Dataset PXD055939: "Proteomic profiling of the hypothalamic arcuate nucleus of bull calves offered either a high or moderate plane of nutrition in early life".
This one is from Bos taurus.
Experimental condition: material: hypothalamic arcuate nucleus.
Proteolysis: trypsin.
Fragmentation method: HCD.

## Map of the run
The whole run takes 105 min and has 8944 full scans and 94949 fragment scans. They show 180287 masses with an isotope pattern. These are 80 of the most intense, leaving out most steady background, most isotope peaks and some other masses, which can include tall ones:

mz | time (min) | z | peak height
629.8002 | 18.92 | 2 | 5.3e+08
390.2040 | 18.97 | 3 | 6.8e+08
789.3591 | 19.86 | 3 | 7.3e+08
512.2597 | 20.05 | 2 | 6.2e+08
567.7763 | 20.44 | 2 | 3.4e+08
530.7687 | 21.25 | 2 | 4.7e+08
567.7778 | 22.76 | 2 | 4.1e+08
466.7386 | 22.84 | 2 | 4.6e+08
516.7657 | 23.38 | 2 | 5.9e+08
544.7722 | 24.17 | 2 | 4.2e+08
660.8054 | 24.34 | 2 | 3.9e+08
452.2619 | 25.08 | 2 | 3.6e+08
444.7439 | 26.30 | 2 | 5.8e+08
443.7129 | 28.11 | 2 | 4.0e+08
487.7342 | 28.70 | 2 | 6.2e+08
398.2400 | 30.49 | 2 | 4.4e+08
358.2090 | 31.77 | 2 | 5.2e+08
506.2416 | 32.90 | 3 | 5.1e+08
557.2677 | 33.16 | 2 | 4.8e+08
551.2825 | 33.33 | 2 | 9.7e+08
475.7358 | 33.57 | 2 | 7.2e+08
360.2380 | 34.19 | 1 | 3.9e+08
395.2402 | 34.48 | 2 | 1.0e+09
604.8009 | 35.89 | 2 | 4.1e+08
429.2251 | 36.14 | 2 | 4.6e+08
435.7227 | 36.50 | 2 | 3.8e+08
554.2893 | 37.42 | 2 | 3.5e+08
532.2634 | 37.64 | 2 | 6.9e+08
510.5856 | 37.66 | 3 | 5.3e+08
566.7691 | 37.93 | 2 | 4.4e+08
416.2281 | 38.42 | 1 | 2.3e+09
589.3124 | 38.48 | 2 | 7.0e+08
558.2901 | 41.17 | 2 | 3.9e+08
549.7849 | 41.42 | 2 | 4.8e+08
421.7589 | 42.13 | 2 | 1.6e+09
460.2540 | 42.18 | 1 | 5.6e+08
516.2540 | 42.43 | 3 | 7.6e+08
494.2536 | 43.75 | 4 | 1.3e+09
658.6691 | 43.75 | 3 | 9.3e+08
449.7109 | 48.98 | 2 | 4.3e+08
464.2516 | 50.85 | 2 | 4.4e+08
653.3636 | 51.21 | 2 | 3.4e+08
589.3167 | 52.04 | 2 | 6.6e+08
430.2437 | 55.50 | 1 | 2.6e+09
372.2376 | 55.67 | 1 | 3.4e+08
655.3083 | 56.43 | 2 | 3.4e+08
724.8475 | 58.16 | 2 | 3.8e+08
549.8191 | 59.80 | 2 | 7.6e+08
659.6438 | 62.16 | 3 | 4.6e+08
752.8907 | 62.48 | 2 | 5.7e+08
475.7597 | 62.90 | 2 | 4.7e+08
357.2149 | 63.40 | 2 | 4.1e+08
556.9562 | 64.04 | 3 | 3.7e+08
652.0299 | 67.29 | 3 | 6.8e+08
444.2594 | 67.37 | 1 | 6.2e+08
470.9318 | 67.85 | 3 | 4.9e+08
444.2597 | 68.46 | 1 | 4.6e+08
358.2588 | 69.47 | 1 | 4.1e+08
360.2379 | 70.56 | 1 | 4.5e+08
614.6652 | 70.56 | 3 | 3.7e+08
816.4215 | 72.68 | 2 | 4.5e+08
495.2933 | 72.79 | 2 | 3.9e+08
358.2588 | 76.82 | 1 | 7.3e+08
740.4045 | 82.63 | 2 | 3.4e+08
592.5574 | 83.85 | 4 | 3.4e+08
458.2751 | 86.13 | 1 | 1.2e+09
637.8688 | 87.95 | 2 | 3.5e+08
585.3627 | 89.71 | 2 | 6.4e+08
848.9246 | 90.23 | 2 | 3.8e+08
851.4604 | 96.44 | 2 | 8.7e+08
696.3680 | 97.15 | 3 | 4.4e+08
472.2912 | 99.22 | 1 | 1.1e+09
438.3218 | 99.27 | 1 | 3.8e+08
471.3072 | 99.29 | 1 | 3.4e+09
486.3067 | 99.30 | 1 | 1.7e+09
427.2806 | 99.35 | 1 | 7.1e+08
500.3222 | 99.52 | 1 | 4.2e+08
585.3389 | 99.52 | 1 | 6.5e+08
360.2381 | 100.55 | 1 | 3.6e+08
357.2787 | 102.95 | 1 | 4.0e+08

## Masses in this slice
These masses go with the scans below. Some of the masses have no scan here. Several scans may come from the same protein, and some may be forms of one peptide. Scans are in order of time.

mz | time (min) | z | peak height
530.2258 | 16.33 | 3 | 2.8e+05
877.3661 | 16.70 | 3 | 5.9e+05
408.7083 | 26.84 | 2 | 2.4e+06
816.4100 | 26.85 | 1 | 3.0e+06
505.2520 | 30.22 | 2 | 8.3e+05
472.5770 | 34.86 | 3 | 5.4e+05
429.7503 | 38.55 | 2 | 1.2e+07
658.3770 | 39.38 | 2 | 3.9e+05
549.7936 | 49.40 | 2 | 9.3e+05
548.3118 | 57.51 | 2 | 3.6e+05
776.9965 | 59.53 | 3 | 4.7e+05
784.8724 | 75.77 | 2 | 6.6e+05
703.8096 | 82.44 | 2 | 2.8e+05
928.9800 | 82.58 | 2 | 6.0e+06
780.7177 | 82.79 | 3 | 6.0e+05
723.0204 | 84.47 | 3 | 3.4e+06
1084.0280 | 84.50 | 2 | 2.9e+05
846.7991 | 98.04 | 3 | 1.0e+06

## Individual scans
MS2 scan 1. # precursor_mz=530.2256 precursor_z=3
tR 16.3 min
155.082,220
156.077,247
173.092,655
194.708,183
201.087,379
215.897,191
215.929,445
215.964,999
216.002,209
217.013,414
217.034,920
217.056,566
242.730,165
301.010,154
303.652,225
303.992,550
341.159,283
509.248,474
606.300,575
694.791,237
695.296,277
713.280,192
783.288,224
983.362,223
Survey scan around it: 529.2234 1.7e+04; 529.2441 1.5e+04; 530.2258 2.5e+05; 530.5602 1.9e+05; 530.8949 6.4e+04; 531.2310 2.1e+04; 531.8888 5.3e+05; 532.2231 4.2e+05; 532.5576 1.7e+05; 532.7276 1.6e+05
Peptide call: AEDSEDHQAPPAAGGH
How sure: 90%
Other contenders: none
What each peak is: 156.08 (y1+); 173.09 (a2+); 201.09 (b2+); 303.65 (y7++); 341.16 (y4+); 509.25 (y6+); 606.30 (y7+); 694.79 (y14++); 695.30 (y14++ 13C); 983.36 (b9+)

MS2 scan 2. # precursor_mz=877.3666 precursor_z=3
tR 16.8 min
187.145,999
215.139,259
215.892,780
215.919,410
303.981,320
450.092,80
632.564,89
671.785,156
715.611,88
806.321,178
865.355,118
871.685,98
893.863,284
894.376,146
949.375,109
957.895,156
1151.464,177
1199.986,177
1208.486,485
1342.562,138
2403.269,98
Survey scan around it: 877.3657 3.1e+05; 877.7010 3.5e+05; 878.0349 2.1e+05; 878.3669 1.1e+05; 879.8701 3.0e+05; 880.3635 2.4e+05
Peptide call: TLNGGSDAQDSNQPQHN(deam)GDSNEESK
How sure: 85%
Other contenders: none of these (15%)
What each peak is: 187.15 (a2+); 215.14 (b2+); 671.79 (y12++); 865.36 (y8+); 871.69 (precursor-NH3+++); 893.86 (y16++); 949.38 (y17-NH3++); 957.90 (y17++); 1151.46 (y22++); 1199.99 (y23-NH3++); 1208.49 (y23++); 1342.56 (y12+)

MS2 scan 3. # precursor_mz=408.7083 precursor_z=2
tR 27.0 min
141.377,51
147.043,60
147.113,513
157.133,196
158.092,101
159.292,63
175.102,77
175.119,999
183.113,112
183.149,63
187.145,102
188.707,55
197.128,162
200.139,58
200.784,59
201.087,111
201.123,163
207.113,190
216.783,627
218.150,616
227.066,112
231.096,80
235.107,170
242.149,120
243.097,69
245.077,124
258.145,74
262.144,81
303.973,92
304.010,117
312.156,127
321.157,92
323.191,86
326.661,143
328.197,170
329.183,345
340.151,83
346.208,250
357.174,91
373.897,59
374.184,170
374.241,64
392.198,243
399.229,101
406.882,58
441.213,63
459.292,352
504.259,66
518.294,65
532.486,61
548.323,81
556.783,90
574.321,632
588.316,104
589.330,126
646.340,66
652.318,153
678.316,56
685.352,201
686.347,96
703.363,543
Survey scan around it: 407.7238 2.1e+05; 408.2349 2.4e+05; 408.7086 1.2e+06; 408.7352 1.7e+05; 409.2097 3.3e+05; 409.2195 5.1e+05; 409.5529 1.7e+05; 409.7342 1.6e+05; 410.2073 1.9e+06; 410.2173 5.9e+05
Peptide call: (ac)-AEDIQAK
How sure: 99%
Other contenders: none
What each peak is: 147.11 (y1+); 200.14 (y2-H2O+); 201.12 (y2-NH3+); 218.15 (y2+); 243.10 (b2+); 328.20 (y3-H2O+); 329.18 (y3-NH3+); 346.21 (y3+); 357.17 (internal DIQ); 459.29 (y4+); 574.32 (y5+); 685.35 (y6-H2O+); 703.36 (y6+)

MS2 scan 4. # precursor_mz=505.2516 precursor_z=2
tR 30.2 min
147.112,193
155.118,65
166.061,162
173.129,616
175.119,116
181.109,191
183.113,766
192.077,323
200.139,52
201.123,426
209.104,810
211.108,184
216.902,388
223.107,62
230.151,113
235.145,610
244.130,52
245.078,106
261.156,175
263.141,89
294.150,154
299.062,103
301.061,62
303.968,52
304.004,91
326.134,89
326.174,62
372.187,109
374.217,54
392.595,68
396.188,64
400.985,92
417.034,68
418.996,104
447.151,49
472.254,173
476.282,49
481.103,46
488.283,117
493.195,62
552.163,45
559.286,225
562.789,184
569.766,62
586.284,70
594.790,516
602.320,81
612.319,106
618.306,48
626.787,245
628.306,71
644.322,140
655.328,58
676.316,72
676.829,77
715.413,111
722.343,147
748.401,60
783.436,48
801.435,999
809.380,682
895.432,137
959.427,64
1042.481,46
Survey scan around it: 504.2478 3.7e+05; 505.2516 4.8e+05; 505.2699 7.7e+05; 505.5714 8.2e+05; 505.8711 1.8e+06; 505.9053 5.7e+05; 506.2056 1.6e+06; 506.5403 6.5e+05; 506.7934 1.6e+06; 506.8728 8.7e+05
Peptide call: SLSYSPAER
How sure: 99%
Other contenders: none
What each peak is: 173.13 (a2+); 175.12 (y1+); 183.11 (b2-H2O+); 201.12 (b2+); 396.19 (y7-H2O++); 472.25 (y4+); 559.29 (y5+); 722.34 (y6+); 809.38 (y7+)

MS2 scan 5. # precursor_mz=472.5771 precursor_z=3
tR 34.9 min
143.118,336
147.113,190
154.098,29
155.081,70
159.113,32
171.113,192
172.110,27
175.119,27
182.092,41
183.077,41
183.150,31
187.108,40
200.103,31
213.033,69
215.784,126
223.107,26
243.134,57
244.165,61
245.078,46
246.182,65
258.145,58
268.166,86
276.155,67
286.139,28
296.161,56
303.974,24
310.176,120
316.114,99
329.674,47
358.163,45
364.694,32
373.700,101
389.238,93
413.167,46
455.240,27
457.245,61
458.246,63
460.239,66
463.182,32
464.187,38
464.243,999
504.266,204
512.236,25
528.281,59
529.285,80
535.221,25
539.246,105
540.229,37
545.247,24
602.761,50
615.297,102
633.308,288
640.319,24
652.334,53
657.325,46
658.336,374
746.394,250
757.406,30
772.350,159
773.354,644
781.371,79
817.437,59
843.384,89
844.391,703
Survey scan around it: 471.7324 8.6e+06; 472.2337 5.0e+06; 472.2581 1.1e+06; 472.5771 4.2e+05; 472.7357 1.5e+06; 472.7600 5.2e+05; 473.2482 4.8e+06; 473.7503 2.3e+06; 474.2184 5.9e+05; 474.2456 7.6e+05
Peptide call: unassigned

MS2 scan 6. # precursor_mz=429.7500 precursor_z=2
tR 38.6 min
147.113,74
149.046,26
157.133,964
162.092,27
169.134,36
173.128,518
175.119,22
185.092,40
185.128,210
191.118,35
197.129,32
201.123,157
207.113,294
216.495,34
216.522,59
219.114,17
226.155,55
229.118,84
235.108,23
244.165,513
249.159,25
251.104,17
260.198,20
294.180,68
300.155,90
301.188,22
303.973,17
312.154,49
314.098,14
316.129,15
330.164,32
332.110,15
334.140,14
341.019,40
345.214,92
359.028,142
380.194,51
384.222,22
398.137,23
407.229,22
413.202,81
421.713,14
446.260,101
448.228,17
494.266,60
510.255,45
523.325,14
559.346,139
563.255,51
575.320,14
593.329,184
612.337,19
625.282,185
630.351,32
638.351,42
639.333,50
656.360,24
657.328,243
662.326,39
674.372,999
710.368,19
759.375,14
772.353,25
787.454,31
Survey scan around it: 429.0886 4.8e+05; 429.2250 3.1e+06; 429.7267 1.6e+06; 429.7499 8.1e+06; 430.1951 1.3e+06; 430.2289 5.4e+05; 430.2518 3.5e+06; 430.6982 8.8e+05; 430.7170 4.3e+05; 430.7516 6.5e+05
Peptide call: AIDITTPK
How sure: 99%
Other contenders: none
What each peak is: 147.11 (y1+); 157.13 (a2+); 185.13 (b2+); 201.12 (internal ID-CO); 226.16 (y2-H2O+); 229.12 (internal ID); 244.17 (y2+); 300.16 (b3+); 312.15 (internal DIT-H2O); 330.16 (internal DIT); 345.21 (y3+); 446.26 (y4+); 559.35 (y5+); 656.36 (y6-H2O+); 674.37 (y6+); 787.45 (y7+)

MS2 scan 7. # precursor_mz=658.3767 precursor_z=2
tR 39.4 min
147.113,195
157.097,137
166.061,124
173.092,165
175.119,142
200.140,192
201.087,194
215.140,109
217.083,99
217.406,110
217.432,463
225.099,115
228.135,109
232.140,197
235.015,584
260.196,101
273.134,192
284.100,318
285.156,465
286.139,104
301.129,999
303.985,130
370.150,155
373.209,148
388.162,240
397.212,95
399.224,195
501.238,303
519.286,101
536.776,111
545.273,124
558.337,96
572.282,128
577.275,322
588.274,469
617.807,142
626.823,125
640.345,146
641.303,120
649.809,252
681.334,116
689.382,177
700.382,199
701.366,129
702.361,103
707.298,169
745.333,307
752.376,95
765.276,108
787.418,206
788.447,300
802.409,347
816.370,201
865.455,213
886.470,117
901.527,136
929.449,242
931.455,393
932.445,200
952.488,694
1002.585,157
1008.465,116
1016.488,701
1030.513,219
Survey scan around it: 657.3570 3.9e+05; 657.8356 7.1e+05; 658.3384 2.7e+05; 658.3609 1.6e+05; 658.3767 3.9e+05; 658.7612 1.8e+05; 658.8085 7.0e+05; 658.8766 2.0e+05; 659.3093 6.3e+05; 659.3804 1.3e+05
Peptide call: AEITLVSTKPEK
How sure: 90%
Other contenders: none
What each peak is: 147.11 (y1+); 173.09 (a2+); 201.09 (b2+); 373.21 (y3+); 397.21 (b4-H2O+); 558.34 (y10++); 689.38 (y6+); 788.45 (y7+); 901.53 (y8+); 1002.59 (y9+)
Probable second peptide in the scan: GVQVETISPGDGR (2+), giving 157.10 (b2+); 175.12 (y1+); 232.14 (y2+); 285.16 (b3+); 501.24 (y5+); 588.27 (y6+); 802.41 (y8+); 1030.51 (y10+)

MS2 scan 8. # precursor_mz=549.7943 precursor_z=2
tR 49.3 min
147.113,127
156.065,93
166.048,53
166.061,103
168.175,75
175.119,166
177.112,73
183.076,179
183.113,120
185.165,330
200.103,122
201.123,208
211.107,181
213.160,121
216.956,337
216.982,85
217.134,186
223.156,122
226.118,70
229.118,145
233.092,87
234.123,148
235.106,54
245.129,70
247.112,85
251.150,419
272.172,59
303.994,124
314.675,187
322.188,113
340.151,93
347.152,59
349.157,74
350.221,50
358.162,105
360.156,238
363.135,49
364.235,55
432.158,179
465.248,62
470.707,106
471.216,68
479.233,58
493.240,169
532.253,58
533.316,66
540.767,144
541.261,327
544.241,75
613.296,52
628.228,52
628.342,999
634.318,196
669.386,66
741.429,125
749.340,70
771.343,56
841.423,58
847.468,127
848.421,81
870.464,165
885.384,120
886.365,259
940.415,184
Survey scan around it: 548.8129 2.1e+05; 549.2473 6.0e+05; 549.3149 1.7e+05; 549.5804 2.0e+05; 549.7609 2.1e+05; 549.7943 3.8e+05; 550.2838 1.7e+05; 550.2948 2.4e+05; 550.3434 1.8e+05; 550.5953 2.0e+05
Peptide call: EVEIPQVER
How sure: 98%
Other contenders: none
What each peak is: 175.12 (y1+); 201.12 (a2+); 211.11 (b2-H2O+); 229.12 (b2+); 314.68 (y5++); 340.15 (b3-H2O+); 358.16 (b3+); 628.34 (y5+); 741.43 (y6+); 870.46 (y7+)

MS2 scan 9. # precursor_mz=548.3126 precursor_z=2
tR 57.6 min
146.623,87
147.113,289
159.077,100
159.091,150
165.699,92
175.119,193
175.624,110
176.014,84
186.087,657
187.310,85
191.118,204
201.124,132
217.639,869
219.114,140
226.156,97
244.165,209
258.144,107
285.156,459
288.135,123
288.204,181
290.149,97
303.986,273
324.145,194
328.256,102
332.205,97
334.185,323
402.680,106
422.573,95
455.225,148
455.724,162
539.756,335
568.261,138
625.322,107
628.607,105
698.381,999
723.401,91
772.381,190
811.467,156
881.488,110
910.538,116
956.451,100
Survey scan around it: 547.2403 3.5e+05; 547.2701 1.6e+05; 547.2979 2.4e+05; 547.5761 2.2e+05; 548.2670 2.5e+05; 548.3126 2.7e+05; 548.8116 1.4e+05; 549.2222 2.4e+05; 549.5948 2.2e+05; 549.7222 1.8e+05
Peptide call: GQVIPTPDIR
How sure: 99%
Other contenders: none
What each peak is: 175.12 (y1+); 186.09 (b2+); 285.16 (b3+); 288.20 (y2+); 698.38 (y6+); 811.47 (y7+); 910.54 (y8+)

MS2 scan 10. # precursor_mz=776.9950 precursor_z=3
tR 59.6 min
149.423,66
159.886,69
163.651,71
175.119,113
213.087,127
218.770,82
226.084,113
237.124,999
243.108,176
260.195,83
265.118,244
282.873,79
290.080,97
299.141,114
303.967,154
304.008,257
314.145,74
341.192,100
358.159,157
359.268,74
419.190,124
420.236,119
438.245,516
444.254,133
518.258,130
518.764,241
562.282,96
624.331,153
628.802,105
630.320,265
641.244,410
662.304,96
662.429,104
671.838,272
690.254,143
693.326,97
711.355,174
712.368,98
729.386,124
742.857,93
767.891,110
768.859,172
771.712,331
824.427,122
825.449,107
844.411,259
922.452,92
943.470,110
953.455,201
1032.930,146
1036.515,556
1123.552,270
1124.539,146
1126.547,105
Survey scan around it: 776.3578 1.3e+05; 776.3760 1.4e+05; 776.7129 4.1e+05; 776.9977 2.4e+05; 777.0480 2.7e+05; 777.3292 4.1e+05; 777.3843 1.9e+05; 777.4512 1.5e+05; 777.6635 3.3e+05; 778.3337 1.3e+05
Peptide call: TYSEC(cam)EDGTYSPDISWPHGK
How sure: 90%
Other contenders: none
What each peak is: 237.12 (a2+); 265.12 (b2+); 341.19 (y3+); 420.24 (y4-H2O+); 438.25 (y4+); 518.76 (y9++); 562.28 (y10++); 624.33 (y5+); 711.36 (y6+); 1032.93 (y18++); 1036.52 (y9+); 1123.55 (y10+)

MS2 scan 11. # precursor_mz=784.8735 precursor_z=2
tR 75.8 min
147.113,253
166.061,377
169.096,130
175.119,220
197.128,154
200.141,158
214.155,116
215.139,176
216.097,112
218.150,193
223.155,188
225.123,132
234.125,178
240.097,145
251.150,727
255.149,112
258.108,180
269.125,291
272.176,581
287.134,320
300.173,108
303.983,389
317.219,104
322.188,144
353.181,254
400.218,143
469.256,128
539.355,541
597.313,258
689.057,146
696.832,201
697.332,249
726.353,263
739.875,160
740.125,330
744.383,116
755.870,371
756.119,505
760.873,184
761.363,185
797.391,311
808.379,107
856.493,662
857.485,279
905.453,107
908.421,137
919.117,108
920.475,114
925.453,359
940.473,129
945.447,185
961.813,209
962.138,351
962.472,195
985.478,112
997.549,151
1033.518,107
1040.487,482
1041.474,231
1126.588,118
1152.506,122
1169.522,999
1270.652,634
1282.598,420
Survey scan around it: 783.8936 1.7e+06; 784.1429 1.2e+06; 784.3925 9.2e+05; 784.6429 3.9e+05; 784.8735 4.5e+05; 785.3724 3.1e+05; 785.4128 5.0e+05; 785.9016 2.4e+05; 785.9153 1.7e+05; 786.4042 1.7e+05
Peptide call: ASQIEDQAEQFFR
How sure: 99%
Other contenders: none
What each peak is: 175.12 (y1+); 269.13 (b3-H2O+); 287.13 (b3+); 322.19 (y2+); 400.22 (b4+); 469.26 (y3+); 597.31 (y4+); 696.83 (y11-H2O++); 697.33 (y11-NH3++); 726.35 (y5+); 797.39 (y6+); 908.42 (y7-NH3+); 925.45 (y7+); 1040.49 (y8+); 1152.51 (y9-NH3+); 1169.52 (y9+); 1282.60 (y10+)

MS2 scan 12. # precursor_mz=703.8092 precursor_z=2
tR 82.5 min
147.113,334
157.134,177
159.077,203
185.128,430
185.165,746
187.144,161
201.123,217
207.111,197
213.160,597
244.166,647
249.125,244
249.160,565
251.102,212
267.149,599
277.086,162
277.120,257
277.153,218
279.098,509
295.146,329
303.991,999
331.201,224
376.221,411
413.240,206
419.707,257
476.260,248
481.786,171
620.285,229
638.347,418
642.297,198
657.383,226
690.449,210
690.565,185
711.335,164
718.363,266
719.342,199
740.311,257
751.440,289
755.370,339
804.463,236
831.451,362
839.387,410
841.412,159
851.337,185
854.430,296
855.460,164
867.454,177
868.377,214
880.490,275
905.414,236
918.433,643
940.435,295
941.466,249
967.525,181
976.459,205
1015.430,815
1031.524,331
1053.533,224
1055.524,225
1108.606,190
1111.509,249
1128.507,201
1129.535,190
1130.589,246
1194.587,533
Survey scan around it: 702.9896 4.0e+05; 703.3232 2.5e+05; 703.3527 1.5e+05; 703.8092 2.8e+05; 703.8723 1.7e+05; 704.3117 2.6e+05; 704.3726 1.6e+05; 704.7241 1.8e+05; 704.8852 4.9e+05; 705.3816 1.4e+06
Peptide call: YDIFQDFDSEK
How sure: 99%
Other contenders: none
What each peak is: 147.11 (y1+); 251.10 (a2+); 279.10 (b2+); 740.31 (y6+); 851.34 (y7-NH3+); 868.38 (y7+); 1015.43 (y8+); 1111.51 (y9-NH3+); 1128.51 (y9+)

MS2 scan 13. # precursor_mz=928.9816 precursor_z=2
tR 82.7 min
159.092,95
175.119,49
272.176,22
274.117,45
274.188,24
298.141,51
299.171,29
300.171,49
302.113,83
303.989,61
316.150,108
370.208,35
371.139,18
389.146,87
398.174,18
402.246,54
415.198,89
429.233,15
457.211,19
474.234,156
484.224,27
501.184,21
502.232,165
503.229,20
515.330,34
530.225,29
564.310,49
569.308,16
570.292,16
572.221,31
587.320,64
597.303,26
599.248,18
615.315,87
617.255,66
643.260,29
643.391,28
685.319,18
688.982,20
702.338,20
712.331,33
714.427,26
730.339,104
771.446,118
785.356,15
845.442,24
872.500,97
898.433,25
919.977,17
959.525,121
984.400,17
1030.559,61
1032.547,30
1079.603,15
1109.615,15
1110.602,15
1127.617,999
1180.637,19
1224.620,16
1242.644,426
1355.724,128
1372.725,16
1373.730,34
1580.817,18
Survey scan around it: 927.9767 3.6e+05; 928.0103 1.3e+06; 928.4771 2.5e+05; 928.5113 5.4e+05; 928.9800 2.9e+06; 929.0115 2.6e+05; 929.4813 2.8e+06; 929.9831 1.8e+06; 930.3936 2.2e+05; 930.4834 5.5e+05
Peptide call: unidentified

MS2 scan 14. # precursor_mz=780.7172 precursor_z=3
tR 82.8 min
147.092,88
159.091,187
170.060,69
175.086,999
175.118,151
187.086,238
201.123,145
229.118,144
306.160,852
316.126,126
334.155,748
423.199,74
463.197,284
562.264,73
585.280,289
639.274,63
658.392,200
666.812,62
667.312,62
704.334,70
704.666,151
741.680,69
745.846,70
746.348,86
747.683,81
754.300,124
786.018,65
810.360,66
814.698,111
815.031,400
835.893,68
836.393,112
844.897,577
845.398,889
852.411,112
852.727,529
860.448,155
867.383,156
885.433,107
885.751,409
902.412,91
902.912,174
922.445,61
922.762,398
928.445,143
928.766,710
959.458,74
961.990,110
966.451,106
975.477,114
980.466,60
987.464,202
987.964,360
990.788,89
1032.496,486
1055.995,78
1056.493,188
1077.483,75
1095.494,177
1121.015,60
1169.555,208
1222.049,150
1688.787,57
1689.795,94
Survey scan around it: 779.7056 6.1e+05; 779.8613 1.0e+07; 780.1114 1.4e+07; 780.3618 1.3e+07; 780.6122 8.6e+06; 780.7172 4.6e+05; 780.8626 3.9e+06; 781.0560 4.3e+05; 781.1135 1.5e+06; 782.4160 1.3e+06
Peptide call: none found
Several fragments fit a peptide of similar m/z: FWEVISDEHGIDPTGTYHGDSDLQLER (4+), giving 175.12 (y1+); 334.16 (b2+); 463.20 (b3+); 562.26 (b4+); 658.39 (y5+); 860.45 (y7+); 975.48 (y8+); 1032.50 (y9+); 1169.56 (y10+); 1688.79 (y15+)

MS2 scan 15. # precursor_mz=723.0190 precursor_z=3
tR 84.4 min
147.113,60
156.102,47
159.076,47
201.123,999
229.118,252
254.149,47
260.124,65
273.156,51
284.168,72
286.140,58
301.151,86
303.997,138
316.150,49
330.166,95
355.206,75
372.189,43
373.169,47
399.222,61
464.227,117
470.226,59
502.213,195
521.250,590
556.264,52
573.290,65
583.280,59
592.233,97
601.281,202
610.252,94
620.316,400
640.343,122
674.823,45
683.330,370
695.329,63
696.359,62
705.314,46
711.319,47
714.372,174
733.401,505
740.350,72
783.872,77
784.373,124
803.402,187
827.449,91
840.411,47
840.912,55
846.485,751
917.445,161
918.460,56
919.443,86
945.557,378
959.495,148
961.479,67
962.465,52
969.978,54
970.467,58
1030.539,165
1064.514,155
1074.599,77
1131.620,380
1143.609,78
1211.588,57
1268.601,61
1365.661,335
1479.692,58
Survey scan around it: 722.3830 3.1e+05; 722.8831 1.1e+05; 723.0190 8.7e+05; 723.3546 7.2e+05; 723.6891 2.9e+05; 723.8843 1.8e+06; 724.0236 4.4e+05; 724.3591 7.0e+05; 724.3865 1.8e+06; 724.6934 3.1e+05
Peptide call: DITGTLSNPGFFNYGVEAHK
How sure: 99%
Other contenders: none
What each peak is: 147.11 (y1+); 201.12 (a2+); 229.12 (b2+); 260.12 (internal TGT); 284.17 (y2+); 286.14 (internal GVE); 330.17 (b3+); 355.21 (y3+); 470.23 (b5-H2O+); 640.34 (y6+); 674.82 (y12-NH3++); 683.33 (y12++); 740.35 (y13++); 783.87 (y14++); 784.37 (b8-H2O+); 803.40 (y7+); 840.41 (y15++); 840.91 (y15++ 13C); 917.45 (y8+); 919.44 (y17++); 969.98 (y18++); 1064.51 (y9+); 1211.59 (y10+); 1268.60 (y11+); 1365.66 (y12+); 1479.69 (y13+)
Probable second peptide in the scan: SDIGEVILVGGMTR (2+), giving 316.15 (b3+); 373.17 (b4+); 464.23 (y4+); 502.21 (b5+); 521.25 (y5+); 601.28 (b6+); 620.32 (y6+); 733.40 (y7+); 827.45 (b8+); 846.49 (y8+); 945.56 (y9+); 1074.60 (y10+); 1131.62 (y11+)

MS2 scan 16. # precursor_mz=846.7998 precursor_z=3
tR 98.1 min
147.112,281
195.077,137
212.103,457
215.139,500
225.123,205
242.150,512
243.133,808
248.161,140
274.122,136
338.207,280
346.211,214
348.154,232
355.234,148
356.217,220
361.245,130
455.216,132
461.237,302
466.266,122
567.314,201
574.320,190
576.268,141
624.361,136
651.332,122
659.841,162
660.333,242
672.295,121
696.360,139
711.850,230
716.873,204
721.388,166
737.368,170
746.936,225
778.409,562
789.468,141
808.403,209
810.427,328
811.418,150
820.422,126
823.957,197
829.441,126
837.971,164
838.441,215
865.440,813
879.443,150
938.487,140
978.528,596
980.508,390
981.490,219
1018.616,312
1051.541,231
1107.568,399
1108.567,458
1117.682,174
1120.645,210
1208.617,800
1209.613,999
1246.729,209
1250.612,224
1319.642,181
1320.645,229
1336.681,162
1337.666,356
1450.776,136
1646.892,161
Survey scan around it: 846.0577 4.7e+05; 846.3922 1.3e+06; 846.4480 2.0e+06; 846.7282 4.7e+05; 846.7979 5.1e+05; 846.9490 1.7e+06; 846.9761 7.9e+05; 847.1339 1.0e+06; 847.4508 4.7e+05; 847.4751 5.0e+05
Peptide call: NPSPVVAQVPSVLQALQGEGALAHR
How sure: 90%
Other contenders: none
What each peak is: 195.08 (b2-NH3+); 212.10 (b2+); 461.24 (y9-NH3++); 624.36 (y6+); 810.43 (y8+); 823.96 (y16++); 938.49 (y9+); 1120.65 (y22++); 1646.89 (y16+)
Probable second peptide in the scan: ELLQTELSGFLDAQK (2+), giving 147.11 (y1+); 243.13 (b2+); 346.21 (y3+); 356.22 (b3+); 574.32 (y5+); 721.39 (y6+); 778.41 (y7+); 978.53 (y9+); 1107.57 (y10+); 1208.62 (y11+); 1336.68 (y12+)

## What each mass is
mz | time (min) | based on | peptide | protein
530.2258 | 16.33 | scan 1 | AEDSEDHQAPPAAGGH | MFSD6
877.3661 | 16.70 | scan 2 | TLNGGSDAQDSNQPQHN(deam)GDSNEESK | PSIP1
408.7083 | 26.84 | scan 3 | (ac)-AEDIQAK | COX6B1
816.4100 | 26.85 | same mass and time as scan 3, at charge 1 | (ac)-AEDIQAK | COX6B1
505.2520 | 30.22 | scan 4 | SLSYSPAER | SRRM2
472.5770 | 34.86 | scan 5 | not assigned | -
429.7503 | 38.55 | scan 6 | AIDITTPK | PSIP1
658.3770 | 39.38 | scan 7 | AEITLVSTKPEK | COPG2
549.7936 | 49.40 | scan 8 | EVEIPQVER | MFSD6
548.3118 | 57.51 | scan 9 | GQVIPTPDIR | SORL1
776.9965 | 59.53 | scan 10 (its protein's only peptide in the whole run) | TYSEC(cam)EDGTYSPDISWPHGK | PTDSS1 (rests on one peptide)
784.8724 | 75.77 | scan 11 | ASQIEDQAEQFFR | PIGK
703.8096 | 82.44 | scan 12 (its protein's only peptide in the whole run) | YDIFQDFDSEK | DYNC2LI1 (rests on one peptide)
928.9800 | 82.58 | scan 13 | not assigned | -
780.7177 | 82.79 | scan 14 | not assigned | -
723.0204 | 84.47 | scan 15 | DITGTLSNPGFFNYGVEAHK | NQO2
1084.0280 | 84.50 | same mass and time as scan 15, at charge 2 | DITGTLSNPGFFNYGVEAHK | NQO2
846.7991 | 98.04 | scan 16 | NPSPVVAQVPSVLQALQGEGALAHR | PYCR3

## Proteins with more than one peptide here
- Scans 1 and 8: 2 peptides of Major facilitator superfamily domain containing 6 (MFSD6, A0A3Q1LNG3). These scans cover residues 413-421 and 784-799 of its 799 residues.
- Scans 2 and 6: 2 peptides of PC4 and SFRS1-interacting protein (PSIP1, Q8MJG1). These scans cover residues 136-143 and 477-501 of its 530 residues.